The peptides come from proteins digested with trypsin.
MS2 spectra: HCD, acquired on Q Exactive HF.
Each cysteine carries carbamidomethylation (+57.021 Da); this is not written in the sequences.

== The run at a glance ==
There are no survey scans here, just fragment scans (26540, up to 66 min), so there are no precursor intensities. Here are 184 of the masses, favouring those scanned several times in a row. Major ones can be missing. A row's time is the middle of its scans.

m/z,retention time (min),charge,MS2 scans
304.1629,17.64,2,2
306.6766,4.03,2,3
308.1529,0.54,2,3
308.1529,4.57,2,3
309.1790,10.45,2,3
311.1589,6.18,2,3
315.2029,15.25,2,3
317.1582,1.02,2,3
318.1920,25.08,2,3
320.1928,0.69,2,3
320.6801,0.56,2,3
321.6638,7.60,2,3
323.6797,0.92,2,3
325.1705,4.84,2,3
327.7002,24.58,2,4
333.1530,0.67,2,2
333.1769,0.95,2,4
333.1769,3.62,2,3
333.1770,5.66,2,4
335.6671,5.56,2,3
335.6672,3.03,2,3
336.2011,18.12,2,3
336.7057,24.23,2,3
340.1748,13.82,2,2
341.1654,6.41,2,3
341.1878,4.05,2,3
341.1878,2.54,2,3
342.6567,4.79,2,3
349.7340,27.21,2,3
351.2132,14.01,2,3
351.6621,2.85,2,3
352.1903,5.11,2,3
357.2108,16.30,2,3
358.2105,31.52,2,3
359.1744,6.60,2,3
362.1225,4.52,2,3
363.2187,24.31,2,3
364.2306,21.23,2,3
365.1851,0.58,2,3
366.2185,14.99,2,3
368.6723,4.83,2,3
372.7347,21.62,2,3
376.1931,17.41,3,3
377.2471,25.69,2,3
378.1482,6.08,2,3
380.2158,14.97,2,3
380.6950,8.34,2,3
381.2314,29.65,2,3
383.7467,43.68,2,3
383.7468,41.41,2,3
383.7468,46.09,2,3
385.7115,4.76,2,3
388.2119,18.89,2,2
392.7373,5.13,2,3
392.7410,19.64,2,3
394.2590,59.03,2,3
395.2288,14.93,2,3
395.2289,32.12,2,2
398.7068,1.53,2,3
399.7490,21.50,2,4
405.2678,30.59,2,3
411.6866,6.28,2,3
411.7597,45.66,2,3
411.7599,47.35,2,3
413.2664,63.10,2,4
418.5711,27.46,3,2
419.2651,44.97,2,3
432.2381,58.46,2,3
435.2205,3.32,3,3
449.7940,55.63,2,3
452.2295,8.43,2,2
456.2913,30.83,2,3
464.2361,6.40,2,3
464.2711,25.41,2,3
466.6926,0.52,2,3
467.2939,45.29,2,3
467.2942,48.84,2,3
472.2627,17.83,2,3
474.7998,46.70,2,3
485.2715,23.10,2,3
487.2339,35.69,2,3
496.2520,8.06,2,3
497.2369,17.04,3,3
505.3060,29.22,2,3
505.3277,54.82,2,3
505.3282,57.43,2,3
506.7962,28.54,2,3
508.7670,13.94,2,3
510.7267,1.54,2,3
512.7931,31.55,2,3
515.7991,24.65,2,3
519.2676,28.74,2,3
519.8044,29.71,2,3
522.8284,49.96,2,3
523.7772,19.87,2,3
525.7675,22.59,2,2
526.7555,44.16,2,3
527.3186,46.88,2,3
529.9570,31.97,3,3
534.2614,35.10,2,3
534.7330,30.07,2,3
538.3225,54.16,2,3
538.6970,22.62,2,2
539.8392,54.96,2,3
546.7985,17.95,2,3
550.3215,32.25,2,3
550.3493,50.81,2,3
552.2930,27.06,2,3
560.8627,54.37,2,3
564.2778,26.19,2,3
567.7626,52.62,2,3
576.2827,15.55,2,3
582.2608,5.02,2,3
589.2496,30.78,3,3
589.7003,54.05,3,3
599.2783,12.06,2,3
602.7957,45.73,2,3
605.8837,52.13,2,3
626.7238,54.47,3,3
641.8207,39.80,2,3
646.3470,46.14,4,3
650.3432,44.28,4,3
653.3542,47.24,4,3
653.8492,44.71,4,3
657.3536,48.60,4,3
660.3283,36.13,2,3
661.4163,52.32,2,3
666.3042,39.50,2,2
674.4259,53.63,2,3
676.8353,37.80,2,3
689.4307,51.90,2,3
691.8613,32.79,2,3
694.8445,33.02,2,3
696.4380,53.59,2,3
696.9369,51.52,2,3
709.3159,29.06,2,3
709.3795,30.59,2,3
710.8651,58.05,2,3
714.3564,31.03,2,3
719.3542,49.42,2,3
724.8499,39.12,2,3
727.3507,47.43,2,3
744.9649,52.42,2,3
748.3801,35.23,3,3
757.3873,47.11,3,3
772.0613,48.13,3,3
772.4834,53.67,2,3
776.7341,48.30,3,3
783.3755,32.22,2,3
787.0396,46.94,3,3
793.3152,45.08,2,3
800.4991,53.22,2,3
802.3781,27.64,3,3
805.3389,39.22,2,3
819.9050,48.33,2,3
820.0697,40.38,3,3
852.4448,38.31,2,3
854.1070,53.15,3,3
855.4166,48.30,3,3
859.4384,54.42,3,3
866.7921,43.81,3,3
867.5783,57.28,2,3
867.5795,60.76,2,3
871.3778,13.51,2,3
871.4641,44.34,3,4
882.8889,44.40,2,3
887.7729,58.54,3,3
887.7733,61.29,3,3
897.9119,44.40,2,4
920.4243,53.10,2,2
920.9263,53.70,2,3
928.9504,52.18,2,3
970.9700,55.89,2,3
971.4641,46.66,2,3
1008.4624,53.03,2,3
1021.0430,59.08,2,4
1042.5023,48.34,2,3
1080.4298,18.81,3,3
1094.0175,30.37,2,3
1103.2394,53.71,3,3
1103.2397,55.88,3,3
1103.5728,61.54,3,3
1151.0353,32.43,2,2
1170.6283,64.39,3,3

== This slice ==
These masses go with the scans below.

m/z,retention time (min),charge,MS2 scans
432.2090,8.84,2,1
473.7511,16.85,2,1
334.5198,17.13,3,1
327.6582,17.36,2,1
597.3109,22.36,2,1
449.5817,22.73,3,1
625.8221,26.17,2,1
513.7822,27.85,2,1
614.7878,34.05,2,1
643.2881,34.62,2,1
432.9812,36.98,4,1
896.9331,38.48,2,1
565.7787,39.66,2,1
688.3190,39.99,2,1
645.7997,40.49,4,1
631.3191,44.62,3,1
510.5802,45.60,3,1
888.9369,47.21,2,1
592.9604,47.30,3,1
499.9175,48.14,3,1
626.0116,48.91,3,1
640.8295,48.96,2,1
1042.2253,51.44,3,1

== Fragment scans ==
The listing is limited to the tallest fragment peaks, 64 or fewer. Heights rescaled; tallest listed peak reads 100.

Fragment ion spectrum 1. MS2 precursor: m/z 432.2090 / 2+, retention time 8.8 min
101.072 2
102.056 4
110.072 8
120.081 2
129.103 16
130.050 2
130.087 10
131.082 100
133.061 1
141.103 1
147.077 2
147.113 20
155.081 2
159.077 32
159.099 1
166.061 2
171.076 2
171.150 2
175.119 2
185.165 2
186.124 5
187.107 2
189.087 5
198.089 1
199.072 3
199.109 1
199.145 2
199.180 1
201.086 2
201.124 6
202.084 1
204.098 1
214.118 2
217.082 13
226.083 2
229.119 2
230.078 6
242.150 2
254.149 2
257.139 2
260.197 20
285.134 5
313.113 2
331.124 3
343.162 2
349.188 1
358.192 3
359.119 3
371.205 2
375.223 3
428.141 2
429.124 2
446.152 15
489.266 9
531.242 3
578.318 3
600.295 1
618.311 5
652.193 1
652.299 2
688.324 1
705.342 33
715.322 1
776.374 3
Fragment ions:
147.11 y1 +K
260.20 y2 +I
375.22 y3 +D
489.27 y4 +N
618.31 y5 +E
705.34 y6 +S
776.37 y7 +A
159.08 b2 +SA
129.10 y1-H2O
130.09 y1-NH3
600.30 y5-H2O
131.08 a2
189.09 SE-CO internal
199.07 SE-H2O internal
201.12 DI-CO internal
202.08 ND-CO internal
217.08 SE internal
229.12 DI internal
230.08 ND internal
313.11 SEN-H2O internal
331.12 SEN internal
343.16 NDI internal
359.12 END internal
446.15 SEND internal
102.06 imm(E)
Top hit: SASENDIK (confidence 0.99)

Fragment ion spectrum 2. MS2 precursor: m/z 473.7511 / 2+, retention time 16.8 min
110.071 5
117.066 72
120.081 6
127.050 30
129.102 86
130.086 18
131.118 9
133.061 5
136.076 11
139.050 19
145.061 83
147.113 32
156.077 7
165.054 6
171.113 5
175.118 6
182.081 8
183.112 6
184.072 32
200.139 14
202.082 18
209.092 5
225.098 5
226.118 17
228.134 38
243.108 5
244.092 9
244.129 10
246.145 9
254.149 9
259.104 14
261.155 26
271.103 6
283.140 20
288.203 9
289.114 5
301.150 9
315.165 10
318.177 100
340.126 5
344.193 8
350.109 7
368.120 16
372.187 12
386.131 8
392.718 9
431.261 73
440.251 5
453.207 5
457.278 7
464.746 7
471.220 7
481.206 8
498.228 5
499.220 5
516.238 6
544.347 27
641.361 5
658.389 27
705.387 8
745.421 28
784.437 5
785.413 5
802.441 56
Fragment ions:
147.11 y1 +K
261.16 y2 +N
318.18 y3 +G
431.26 y4 +L
544.35 y5 +L
658.39 y6 +N
745.42 y7 +S
802.44 y8 +G
145.06 b2 +GS
202.08 b3 +G
289.11 b4 +S
516.24 b6 +NL
129.10 y1-H2O
130.09 y1-NH3
244.13 y2-NH3
301.15 y3-NH3
641.36 y6-NH3
784.44 y8-H2O
785.41 y8-NH3
392.72 y8-H2O 2+
127.05 b2-H2O
184.07 b3-H2O
271.10 b4-H2O
386.13 b5-NH3
498.23 b6-H2O
499.22 b6-NH3
117.07 a2
464.75 prec-H2O 2+
171.11 LG internal
200.14 NL-CO internal
228.13 NL internal
259.10 GSN internal
315.17 SNL internal
372.19 GSNL internal
Top hit: GSGSNLLGNK (confidence 0.99)

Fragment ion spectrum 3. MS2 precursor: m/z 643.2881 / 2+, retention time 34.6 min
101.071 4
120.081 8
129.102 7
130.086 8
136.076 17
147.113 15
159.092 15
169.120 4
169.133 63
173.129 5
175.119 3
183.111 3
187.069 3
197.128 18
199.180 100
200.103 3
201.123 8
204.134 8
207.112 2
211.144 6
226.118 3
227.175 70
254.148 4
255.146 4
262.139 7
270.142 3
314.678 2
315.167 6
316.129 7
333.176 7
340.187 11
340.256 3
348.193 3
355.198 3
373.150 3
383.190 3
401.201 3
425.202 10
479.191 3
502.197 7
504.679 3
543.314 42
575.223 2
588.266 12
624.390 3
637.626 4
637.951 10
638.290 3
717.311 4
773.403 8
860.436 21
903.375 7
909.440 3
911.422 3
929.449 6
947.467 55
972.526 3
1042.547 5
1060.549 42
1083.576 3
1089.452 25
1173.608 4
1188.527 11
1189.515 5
Fragment ions:
147.11 y1 +K
262.14 y2 +D
425.20 y3 +Y
588.27 y4 +Y
717.31 y5 +E
1089.45 y8 +GEW
1188.53 y9 +V
197.13 b2 +PV
254.15 b3 +G
383.19 b4 +E
129.10 y1-H2O
130.09 y1-NH3
169.13 a2
355.20 a4
373.15 GEW internal
479.19 WEY internal
502.20 GEWE internal
136.08 imm(Y)
159.09 imm(W)
Top hit: PVGEWEYYDK (confidence 0.99)

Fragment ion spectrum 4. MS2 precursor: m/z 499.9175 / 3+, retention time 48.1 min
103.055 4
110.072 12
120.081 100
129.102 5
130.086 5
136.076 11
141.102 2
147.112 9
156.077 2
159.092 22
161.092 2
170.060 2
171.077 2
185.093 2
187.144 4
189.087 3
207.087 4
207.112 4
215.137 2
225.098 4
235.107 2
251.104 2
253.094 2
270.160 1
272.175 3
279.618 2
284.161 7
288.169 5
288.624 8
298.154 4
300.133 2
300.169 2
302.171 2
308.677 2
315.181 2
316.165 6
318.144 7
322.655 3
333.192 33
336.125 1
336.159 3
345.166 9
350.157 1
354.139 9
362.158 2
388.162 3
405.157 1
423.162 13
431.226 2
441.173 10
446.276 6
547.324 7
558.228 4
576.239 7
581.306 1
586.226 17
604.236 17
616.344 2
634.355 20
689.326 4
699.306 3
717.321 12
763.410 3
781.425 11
Fragment ions:
147.11 y1 +K
333.19 y2 +W
446.28 y3 +I
547.32 y4 +T
634.36 y5 +S
781.43 y6 +F
354.14 b3 +TDH
441.17 b4 +S
604.24 b5 +Y
717.32 b6 +I
129.10 y1-H2O
130.09 y1-NH3
315.18 y2-H2O
316.17 y2-NH3
616.34 y5-H2O
308.68 y5-H2O 2+
763.41 y6-H2O
423.16 b4-H2O
586.23 b5-H2O
699.31 b6-H2O
350.16 b6-H2O 2+
189.09 a2
576.24 a5
689.33 a6
187.14 TI-CO internal
207.09 HS-H2O internal
207.11 FS-CO internal
215.14 TI internal
225.10 HS internal
235.11 FS internal
251.10 SY internal
253.09 DH internal
272.18 IW-CO internal
284.16 STI-H2O internal
300.17 IW internal
302.17 STI internal
388.16 HSY internal
110.07 imm(H)
120.08 imm(F)
136.08 imm(Y)
159.09 imm(W)
Top hit: TDHSYIFSTIWK (confidence 0.99)

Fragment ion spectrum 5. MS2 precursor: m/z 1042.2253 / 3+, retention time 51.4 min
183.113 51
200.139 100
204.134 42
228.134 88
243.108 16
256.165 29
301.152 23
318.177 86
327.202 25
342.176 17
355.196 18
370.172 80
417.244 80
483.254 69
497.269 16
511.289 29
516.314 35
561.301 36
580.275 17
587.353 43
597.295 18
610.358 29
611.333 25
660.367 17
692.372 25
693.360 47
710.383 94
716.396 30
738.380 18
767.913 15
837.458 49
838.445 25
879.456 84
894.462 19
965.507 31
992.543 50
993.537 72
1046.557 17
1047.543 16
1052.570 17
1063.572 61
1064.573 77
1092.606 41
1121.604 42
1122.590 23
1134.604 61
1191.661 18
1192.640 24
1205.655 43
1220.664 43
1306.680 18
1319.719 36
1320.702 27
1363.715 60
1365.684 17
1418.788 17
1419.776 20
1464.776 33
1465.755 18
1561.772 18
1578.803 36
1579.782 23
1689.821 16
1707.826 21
Fragment ions:
204.13 y2 +GK
318.18 y3 +N
417.24 y4 +V
516.31 y5 +V
587.35 y6 +A
716.40 y7 +E
879.46 y8 +Y
992.54 y9 +I
1063.57 y10 +A
1134.60 y11 +A
1205.66 y12 +A
1306.68 y13 +T
1363.72 y14 +G
1464.78 y15 +T
1578.80 y16 +N
228.13 b2 +QV
597.30 b6
710.38 b7 +L
894.46 b9 +PS
965.51 b10 +A
1064.57 b11 +V
1121.60 b12 +G
1220.66 b13 +V
1319.72 b14 +V
1418.79 b15 +V
301.15 y3-NH3
1561.77 y16-NH3
1689.82 y17-NH3
993.54 y20-H2O 2+
580.28 b6-NH3
692.37 b7-H2O
693.36 b7-NH3
1046.56 b11-H2O
1047.54 b11-NH3
200.14 a2
243.11 QN internal
256.17 VGV internal
327.20 VVQ internal
342.18 VQN internal
355.20 PSAV internal
370.17 PSGQ internal
483.25 PSGQL internal
511.29 PSAVGV internal
Top hit: QVPSGQLPSAVGVVVQNTGTAAAIYEAVVNGK (confidence 0.99)

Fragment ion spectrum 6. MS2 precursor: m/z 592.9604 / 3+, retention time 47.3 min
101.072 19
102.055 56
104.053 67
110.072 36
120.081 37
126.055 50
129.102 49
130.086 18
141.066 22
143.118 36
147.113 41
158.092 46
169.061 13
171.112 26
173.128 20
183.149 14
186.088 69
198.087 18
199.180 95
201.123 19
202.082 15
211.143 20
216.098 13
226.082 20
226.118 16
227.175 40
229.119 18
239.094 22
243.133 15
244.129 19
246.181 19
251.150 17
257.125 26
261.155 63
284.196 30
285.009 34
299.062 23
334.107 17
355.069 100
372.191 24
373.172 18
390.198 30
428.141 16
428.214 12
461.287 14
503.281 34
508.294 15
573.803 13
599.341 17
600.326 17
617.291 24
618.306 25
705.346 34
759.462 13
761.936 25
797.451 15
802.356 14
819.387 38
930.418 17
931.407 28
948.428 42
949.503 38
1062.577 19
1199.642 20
Fragment ions:
147.11 y1 +K
261.16 y2 +N
390.20 y3 +E
503.28 y4 +L
618.31 y5 +D
705.35 y6 +S
819.39 y7 +N
948.43 y8 +E
227.18 b2 +IL
284.20 b3 +G
599.34 b6 +ISD
129.10 y1-H2O
130.09 y1-NH3
244.13 y2-NH3
372.19 y3-H2O
373.17 y3-NH3
802.36 y7-NH3
930.42 y8-H2O
931.41 y8-NH3
199.18 a2
334.11 SDM internal
102.06 imm(E)
104.05 imm(M)
Top hit: ILGISDMVENSDLENK (confidence 0.99)

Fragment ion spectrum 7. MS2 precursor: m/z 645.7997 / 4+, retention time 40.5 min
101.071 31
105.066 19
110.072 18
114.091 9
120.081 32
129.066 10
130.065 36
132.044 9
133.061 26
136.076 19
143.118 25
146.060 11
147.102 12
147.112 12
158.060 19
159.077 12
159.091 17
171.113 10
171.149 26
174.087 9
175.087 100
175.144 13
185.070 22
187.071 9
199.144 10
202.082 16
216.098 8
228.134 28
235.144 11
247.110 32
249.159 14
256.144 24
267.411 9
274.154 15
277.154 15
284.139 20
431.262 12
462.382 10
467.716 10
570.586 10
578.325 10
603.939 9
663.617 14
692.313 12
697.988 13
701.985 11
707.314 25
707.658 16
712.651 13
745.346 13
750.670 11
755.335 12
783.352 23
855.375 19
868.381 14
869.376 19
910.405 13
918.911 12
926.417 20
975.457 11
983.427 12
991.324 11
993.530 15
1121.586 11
Fragment ions: none made
Top hit: unidentified

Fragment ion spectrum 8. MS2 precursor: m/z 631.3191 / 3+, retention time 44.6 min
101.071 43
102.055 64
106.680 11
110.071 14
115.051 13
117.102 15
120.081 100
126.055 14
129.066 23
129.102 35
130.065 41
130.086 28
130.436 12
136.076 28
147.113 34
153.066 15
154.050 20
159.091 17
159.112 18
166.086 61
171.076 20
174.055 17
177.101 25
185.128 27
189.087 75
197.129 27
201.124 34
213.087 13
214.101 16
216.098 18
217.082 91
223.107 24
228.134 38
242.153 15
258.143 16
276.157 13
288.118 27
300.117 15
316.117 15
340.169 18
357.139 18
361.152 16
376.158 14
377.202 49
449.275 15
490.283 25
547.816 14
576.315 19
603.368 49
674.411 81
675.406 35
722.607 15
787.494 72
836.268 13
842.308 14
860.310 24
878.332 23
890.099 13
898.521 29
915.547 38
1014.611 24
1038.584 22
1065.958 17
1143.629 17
Fragment ions:
147.11 y1 +K
276.16 y2 +E
377.20 y3 +T
490.28 y4 +L
603.37 y5 +L
674.41 y6 +A
787.49 y7 +I
915.55 y8 +Q
1014.61 y9 +V
217.08 b2 +SE
288.12 b3 +A
878.33 b9
129.10 y1-H2O
130.09 y1-NH3
258.14 y2-H2O
898.52 y8-NH3
449.28 y8-H2O 2+
860.31 b9-H2O
189.09 a2
101.07 imm(Q)
102.06 imm(E)
Top hit: SEADTGSTEVQIALLTEK (confidence 0.99)

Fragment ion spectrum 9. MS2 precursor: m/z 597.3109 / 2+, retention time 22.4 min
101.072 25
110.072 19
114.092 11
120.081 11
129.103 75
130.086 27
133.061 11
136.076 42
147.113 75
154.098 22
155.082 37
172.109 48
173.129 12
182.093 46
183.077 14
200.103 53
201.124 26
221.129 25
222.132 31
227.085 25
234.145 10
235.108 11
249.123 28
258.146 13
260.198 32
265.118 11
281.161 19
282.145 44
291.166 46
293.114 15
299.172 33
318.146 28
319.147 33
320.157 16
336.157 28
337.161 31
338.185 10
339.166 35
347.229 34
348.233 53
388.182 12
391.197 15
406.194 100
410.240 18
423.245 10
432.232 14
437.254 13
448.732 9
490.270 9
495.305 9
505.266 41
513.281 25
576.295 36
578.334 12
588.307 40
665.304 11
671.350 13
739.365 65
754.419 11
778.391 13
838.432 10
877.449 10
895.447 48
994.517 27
Fragment ions:
147.11 y1 +K
234.15 y2 +S
291.17 y3 +G
406.19 y4 +N[Deamidated]
505.27 y5 +V
576.30 y6 +A
739.37 y7 +Y
838.43 y8 +V
895.45 y9 +G
994.52 y10 +V
200.10 b2 +QA
299.17 b3 +V
129.10 y1-H2O
130.09 y1-NH3
388.18 y4-H2O
877.45 y9-H2O
182.09 b2-H2O
183.08 b2-NH3
281.16 b3-H2O
282.15 b3-NH3
338.19 b4-H2O
339.17 b4-NH3
437.25 b5-H2O
671.35 b7-H2O
101.07 a1
172.11 a2
588.31 prec-H2O 2+
235.11 YA internal
391.20 GVYA internal
136.08 imm(Y)
Top hit: QAVGVYAVN[Deamidated]GSK (confidence 0.99)

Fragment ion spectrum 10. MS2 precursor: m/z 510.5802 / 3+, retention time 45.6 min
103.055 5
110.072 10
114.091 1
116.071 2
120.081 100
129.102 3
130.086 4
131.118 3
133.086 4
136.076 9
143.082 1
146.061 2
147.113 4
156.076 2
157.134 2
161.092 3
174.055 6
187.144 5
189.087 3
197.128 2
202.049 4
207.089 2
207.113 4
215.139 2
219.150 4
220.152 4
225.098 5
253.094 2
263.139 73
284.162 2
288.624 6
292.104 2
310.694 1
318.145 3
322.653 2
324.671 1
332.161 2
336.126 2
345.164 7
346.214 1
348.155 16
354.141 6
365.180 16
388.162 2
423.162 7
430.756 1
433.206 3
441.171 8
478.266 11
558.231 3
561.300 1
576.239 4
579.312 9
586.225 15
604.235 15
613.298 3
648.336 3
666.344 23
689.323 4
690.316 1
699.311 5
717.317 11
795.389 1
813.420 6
Relative to scan 4, the neutral mass is about 31.99 Da heavier. Recurring here: scan 4's b3, b4, b5, b6 and y1. Moved by the same mass: scan 4's y2 to 365.18, y3 to 478.27, y4 to 579.31, y5 to 666.34, y6 to 813.42.
Fragment ions:
147.11 y1 +K
365.18 y2 +W[Dioxidation]
478.27 y3 +I
579.31 y4 +T
666.34 y5 +S
813.42 y6 +F
354.14 b3 +TDH
441.17 b4 +S
604.24 b5 +Y
717.32 b6 +I
129.10 y1-H2O
130.09 y1-NH3
348.16 y2-NH3
561.30 y4-H2O
648.34 y5-H2O
324.67 y5-H2O 2+
336.13 b3-H2O
423.16 b4-H2O
586.23 b5-H2O
699.31 b6-H2O
189.09 a2
576.24 a5
689.32 a6
187.14 TI-CO internal
197.13 TI-H2O internal
207.09 HS-H2O internal
215.14 TI internal
225.10 HS internal
253.09 DH internal
332.16 IW[Dioxidation] internal
388.16 HSY internal
433.21 TIW[Dioxidation] internal
110.07 imm(H)
120.08 imm(F)
136.08 imm(Y)
Top hit: TDHSYIFSTIW[Dioxidation]K (confidence 0.90)

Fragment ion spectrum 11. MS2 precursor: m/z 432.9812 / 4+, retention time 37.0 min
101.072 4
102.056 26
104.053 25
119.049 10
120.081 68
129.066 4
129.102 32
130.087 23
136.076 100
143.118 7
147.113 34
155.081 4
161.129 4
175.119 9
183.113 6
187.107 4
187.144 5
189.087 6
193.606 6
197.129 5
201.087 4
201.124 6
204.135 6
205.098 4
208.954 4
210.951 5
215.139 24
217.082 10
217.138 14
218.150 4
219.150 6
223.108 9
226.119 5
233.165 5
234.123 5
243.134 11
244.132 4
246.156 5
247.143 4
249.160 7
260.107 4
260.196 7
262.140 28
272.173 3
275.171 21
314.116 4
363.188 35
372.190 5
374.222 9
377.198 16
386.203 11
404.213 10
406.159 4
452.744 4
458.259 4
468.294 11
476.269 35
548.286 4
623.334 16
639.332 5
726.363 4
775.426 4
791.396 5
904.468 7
Fragment ions:
147.11 y1 +K
262.14 y2 +D
363.19 y3 +T
476.27 y4 +L
639.33 y5 +Y
726.36 y6 +S
129.10 b2 2+ +KK
775.43 b6
904.47 b7 +E
452.74 b7 2+
130.09 y1-NH3
244.13 y2-H2O
458.26 y4-H2O
404.21 y7-H2O 2+
187.11 VS internal
187.14 LT-CO internal
189.09 TD-CO internal
197.13 LT-H2O internal
215.14 LT internal
217.08 TD internal
243.13 LE internal
406.16 EEF internal
102.06 imm(E)
120.08 imm(F)
136.08 imm(Y)
Top hit: KKEEFLEVSYLTDK (confidence 0.99)

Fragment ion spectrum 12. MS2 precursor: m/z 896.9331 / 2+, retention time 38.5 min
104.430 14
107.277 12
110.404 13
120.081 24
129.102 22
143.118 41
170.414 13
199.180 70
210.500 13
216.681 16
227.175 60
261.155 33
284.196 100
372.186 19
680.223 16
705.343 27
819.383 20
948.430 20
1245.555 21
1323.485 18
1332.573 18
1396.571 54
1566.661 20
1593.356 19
Relative to scan 6, this peptide measures about 15.99 Da heavier. Shared peaks include scan 6's b2, b3, y2, y6, y7 and y8.
Fragment ions:
261.16 y2 +NK
705.34 y6
819.38 y7 +N
948.43 y8 +E
1396.57 y12
227.18 b2 +IL
284.20 b3 +G
129.10 y1-H2O
372.19 y3-H2O
1245.56 y11-CH4SO
199.18 a2
Top hit: ILGISDM[Oxidation]VENSDLENK (confidence 0.90)

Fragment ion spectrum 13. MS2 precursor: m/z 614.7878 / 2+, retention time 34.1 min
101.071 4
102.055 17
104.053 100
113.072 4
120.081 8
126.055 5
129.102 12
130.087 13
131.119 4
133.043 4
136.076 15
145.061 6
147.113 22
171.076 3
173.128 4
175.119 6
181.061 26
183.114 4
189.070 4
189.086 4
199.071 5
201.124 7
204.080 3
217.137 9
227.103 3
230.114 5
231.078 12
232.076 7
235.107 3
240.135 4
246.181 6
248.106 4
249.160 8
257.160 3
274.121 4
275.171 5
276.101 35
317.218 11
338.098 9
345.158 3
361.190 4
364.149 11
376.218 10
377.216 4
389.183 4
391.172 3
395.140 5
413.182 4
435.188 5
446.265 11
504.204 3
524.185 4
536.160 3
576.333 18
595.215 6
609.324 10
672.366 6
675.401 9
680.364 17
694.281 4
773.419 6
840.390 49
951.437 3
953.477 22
Fragment ions:
147.11 y1 +K
246.18 y2 +V
317.22 y3 +A
446.27 y4 +E
609.32 y5 +Y
680.36 y6 +A
840.39 y7 +C
953.48 y8 +L
145.06 b2 +SG
276.10 b3 +M
389.18 b4 +L
129.10 y1-H2O
130.09 y1-NH3
248.11 a3
361.19 a4
189.07 GM internal
204.08 CA-CO internal
232.08 CA internal
235.11 AY internal
274.12 LC internal
345.16 LCA internal
364.15 AYE internal
395.14 CAY internal
435.19 AYEA internal
102.06 imm(E)
104.05 imm(M)
133.04 imm(C(cam))
136.08 imm(Y)
Top hit: SGMLCAYEAVK (confidence 0.99)

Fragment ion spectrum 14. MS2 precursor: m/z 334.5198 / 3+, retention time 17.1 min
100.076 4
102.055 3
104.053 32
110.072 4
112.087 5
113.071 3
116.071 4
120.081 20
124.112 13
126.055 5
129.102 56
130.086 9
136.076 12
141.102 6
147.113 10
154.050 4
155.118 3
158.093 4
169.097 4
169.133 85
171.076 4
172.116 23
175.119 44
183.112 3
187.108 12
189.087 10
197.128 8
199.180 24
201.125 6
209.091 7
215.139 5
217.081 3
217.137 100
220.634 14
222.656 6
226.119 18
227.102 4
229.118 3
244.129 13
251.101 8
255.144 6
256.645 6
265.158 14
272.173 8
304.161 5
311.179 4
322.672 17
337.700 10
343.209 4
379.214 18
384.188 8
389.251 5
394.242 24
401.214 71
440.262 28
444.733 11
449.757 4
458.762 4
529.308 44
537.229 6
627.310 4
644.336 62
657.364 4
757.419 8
Fragment ions:
175.12 y1 +R
304.16 y2 +E
401.21 y3 +P
529.31 y4 +K
265.16 y4 2+
644.34 y5 +D
322.67 y5 2+
757.42 y6 +I
379.21 y6 2+
444.73 y7 2+ +M
158.09 y1-NH3
384.19 y3-NH3
256.65 y4-NH3 2+
627.31 y5-NH3
217.14 a2
201.13 ID-CO internal
209.09 PE-H2O internal
227.10 PE internal
229.12 ID internal
244.13 DK internal
102.06 imm(E)
104.05 imm(M)
112.09 imm(R-NH3)
Top hit: LMIDKPER (confidence 0.99)

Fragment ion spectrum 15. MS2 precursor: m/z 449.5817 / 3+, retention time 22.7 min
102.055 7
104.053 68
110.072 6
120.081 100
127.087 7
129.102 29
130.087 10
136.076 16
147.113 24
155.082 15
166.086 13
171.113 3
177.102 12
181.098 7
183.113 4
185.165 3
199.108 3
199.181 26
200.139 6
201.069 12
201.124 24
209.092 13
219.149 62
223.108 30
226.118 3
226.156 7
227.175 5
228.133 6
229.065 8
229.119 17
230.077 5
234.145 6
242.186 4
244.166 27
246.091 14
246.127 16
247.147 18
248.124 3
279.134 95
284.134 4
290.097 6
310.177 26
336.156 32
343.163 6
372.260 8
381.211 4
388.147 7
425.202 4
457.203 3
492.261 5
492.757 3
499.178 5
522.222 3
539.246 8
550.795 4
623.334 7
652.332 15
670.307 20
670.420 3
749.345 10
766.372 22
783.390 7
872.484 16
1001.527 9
Fragment ions:
147.11 y1 +K
244.17 y2 +P
372.26 y3 +K
670.42 y6 +NAL
872.48 y8 +SD
1001.53 y9 +E
247.15 b2 +VF
129.10 y1-H2O
130.09 y1-NH3
226.16 y2-H2O
492.26 y9-H2O 2+
492.76 y9-NH3 2+
219.15 a2
388.15 SDNA internal
102.06 imm(E)
120.08 imm(F)
Top hit: VFVESDNALKPK (confidence 0.99)

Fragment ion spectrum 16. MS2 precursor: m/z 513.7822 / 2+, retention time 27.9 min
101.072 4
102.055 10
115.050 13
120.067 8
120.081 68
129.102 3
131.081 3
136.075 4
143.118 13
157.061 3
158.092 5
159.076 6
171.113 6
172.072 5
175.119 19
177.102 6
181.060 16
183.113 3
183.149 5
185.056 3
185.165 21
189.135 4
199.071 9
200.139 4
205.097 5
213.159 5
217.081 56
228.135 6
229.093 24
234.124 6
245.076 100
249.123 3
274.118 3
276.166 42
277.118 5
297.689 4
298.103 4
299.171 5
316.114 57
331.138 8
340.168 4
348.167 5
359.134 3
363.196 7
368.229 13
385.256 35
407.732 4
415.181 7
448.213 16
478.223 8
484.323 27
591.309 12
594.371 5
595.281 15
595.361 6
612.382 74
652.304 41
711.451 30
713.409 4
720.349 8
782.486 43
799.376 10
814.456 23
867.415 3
Fragment ions:
175.12 y1 +R
385.26 y3 +PL
484.32 y4 +V
612.38 y5 +Q
711.45 y6 +V
782.49 y7 +A
245.08 b2 +DE
316.11 b3 +A
415.18 b4 +V
158.09 y1-NH3
368.23 y3-NH3
595.36 y5-NH3
298.10 b3-H2O
217.08 a2
143.12 AV-CO internal
171.11 AV internal
200.14 VQ-CO internal
228.14 VQ internal
299.17 AVQ internal
101.07 imm(Q)
102.06 imm(E)
Top hit: DEAVQVPLR (confidence 0.99)

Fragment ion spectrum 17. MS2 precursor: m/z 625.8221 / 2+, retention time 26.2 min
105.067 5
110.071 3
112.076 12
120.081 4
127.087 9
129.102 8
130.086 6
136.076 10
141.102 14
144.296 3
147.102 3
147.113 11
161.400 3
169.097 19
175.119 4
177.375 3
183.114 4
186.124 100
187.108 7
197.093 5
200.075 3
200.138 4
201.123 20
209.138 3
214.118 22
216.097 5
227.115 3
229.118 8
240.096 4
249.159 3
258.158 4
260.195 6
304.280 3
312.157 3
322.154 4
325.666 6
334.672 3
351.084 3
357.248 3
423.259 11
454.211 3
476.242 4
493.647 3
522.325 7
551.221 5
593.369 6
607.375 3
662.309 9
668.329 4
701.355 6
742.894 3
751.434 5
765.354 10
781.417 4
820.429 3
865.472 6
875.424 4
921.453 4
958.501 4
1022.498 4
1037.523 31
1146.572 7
Fragment ions:
147.11 y1 +K
260.20 y2 +L
423.26 y3 +Y
522.33 y4 +V
593.37 y5 +A
751.43 y7 +GT
865.47 y8 +N
1037.52 y10 +GD
214.12 b2 +NV
129.10 y1-H2O
130.09 y1-NH3
197.09 b2-NH3
186.12 a2
136.08 imm(Y)
Top hit: NVGDNGTAVYLK (confidence 0.99)

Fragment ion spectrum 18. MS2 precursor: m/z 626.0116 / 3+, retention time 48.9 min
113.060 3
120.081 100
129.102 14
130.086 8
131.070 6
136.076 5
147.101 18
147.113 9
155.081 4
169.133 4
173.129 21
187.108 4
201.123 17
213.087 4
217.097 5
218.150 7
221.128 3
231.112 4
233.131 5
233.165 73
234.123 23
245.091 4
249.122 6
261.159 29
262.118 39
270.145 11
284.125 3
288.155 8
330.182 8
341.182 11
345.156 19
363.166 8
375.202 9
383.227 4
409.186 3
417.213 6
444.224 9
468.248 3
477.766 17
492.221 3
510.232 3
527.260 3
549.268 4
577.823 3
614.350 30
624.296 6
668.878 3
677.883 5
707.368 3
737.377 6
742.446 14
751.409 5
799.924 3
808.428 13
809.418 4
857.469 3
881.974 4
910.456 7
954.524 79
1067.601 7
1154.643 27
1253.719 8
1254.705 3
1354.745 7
Fragment ions:
147.11 y1 +K
218.15 y2 +A
614.35 y6
742.45 y7 +K
857.47 y8 +D
954.52 y9 +P
477.77 y9 2+
1067.60 y10 +I
1154.64 y11 +S
577.82 y11 2+
1253.72 y12 +V
1354.75 y13 +T
677.88 y13 2+
751.41 y14 2+ +F
808.43 y15 2+ +N
881.97 y16 2+ +F
261.16 b2 +IF
375.20 b3 +N
809.42 b7
129.10 y1-H2O
130.09 y1-NH3
201.12 y2-NH3
668.88 y13-H2O 2+
799.92 y15-NH3 2+
233.17 a2
155.08 PG internal
187.11 VS internal
213.09 PD internal
221.13 FT-CO internal
231.11 FT-H2O internal
234.12 FN-CO internal
249.12 FT internal
262.12 FN internal
270.15 TVS-H2O internal
284.13 PGE internal
288.16 TVS internal
341.18 PDK internal
345.16 NFT-H2O internal
363.17 NFT internal
409.19 FNF internal
468.25 PGELA internal
510.23 FNFT internal
624.30 PDKPGE internal
120.08 imm(F)
Top hit: IFNFTVSIPDKPGELAK (confidence 0.99)

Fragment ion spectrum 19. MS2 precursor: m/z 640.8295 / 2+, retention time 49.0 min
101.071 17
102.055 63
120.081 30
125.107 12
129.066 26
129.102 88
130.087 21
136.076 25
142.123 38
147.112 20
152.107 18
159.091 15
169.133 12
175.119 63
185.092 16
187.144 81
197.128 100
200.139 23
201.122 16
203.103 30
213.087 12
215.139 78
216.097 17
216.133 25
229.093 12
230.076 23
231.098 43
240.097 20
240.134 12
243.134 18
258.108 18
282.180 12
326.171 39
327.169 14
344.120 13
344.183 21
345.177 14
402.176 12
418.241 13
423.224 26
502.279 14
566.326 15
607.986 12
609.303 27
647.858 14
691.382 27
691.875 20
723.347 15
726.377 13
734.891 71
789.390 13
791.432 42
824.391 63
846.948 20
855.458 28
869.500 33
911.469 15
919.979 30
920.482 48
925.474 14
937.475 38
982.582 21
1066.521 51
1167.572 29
Fragment ions:
147.11 y1 +K
423.22 y3 +FE
609.30 y4 +W
723.35 y5 +N
824.39 y6 +T
937.48 y7 +I
1066.52 y8 +E
1167.57 y9 +T
215.14 b2 +LT
344.18 b3 +E
129.10 y1-H2O
130.09 y1-NH3
197.13 b2-H2O
326.17 b3-H2O
187.14 a2
402.18 TNW internal
102.06 imm(E)
120.08 imm(F)
159.09 imm(W)
Top hit: LTEITNWFEK (confidence 0.99)

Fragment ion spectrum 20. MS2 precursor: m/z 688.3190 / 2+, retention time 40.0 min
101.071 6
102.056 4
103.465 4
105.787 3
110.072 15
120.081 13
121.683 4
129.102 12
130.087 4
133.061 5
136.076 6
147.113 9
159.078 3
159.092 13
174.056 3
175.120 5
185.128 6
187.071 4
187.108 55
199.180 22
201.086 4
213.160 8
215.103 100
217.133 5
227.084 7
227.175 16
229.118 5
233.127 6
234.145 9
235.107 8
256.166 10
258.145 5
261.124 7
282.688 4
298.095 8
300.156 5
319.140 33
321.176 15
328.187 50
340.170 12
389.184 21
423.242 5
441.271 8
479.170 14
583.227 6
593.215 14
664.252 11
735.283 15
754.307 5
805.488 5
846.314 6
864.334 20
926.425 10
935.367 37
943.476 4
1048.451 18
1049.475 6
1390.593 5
Fragment ions:
319.14 y2 +HY
479.17 y3 +C
593.22 y4 +N
664.25 y5 +A
735.28 y6 +A
864.33 y7 +E
935.37 y8 +A
1048.45 y9 +L
215.10 b2 +DV
328.19 b3 +L
441.27 b4 +L
846.31 y7-H2O
187.11 a2
185.13 LA internal
199.18 LL-CO internal
201.09 AE internal
213.16 VL internal
227.18 LL internal
298.10 CH internal
102.06 imm(E)
110.07 imm(H)
136.08 imm(Y)
Top hit: DVLLAEAANCHY (confidence 0.99)

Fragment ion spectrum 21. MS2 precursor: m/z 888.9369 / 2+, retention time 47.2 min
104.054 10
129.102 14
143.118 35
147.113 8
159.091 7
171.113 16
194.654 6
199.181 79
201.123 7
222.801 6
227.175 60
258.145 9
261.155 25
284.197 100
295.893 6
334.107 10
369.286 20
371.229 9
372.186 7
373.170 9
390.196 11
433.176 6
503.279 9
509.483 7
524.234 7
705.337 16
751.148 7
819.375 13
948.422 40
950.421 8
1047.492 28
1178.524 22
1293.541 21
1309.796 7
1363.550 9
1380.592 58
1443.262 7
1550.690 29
Same neutral mass as scan 6, at another charge and at about the same time. Shared peaks include scan 6's b3, y1, y2, y3, y4, y6, y7 and y8.
Fragment ions:
147.11 y1 +K
261.16 y2 +N
390.20 y3 +E
503.28 y4 +L
705.34 y6 +SD
819.38 y7 +N
948.42 y8 +E
1047.49 y9 +V
1178.52 y10 +M
1293.54 y11 +D
1380.59 y12 +S
1550.69 y14 +GI
227.18 b2 +IL
284.20 b3 +G
129.10 y1-H2O
372.19 y3-H2O
373.17 y3-NH3
1363.55 y12-NH3
199.18 a2
143.12 LG-CO internal
171.11 LG internal
201.12 IS internal
258.15 GIS internal
334.11 SDM internal
371.23 LGIS internal
433.18 SDMV internal
104.05 imm(M)
Top hit: ILGISDMVENSDLENK (confidence 0.99)

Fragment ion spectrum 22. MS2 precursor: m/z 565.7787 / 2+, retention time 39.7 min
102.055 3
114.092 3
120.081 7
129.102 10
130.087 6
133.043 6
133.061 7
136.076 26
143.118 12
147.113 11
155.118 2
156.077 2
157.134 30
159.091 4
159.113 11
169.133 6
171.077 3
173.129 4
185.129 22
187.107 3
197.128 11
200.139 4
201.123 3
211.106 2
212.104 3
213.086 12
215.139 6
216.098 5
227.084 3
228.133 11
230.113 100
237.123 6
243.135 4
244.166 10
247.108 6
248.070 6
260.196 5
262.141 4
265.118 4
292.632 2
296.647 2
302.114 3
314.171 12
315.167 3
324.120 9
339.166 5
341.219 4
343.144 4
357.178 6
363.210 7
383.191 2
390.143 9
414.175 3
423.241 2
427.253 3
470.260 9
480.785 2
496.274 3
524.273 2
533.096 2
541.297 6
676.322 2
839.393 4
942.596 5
Fragment ions:
133.06 y1 +N
230.11 y2 +P
390.14 y3 +C
185.13 b2 +AL
314.17 b3 +E
427.25 b4 +L
541.30 b5 +N
212.10 y2-H2O
213.09 y2-NH3
524.27 b5-NH3
157.13 a2
173.13 IS-CO internal
200.14 LN-CO internal
201.12 IS internal
215.14 LE-CO internal
228.13 LN internal
243.14 LE internal
248.07 SC internal
315.17 NIS internal
339.17 ELN-H2O internal
341.22 LNI internal
357.18 ELN internal
470.26 LELN internal
102.06 imm(E)
133.04 imm(C(cam))
Top hit: ALELNISCPN (confidence 0.99)

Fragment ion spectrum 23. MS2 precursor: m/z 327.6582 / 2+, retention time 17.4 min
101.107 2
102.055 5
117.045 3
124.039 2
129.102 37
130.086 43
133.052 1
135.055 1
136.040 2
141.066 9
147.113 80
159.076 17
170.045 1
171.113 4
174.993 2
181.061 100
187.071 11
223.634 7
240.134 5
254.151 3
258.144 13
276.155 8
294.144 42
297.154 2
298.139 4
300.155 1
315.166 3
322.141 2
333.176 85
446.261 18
Fragment ions:
276.16 y3 +AVS
333.18 y4 +G
159.08 b2 +GT
322.14 b3 +Y
258.14 y3-H2O
315.17 y4-H2O
141.07 b2-H2O
294.14 a3
Top hit: GTYGAVS (confidence 0.70) / anything else (confidence 0.30)

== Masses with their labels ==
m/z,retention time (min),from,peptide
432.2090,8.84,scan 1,SASENDIK
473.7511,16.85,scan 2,GSGSNLLGNK
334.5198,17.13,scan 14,LMIDKPER
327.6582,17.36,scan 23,GTYGAVS (uncertain)
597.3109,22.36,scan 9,QAVGVYAVN[Deamidated]GSK
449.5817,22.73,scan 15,VFVESDNALKPK
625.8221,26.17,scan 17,NVGDNGTAVYLK
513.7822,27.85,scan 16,DEAVQVPLR
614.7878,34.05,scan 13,SGMLCAYEAVK
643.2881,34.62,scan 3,PVGEWEYYDK
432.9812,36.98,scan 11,KKEEFLEVSYLTDK
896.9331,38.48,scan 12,ILGISDM[Oxidation]VENSDLENK
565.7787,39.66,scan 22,ALELNISCPN
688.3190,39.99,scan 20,DVLLAEAANCHY
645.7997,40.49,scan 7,unknown
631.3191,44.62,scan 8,SEADTGSTEVQIALLTEK
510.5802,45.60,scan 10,TDHSYIFSTIW[Dioxidation]K
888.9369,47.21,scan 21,ILGISDMVENSDLENK
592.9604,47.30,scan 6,ILGISDMVENSDLENK
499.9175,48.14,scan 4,TDHSYIFSTIWK
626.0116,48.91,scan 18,IFNFTVSIPDKPGELAK
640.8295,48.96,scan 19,LTEITNWFEK
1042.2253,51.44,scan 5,QVPSGQLPSAVGVVVQNTGTAAAIYEAVVNGK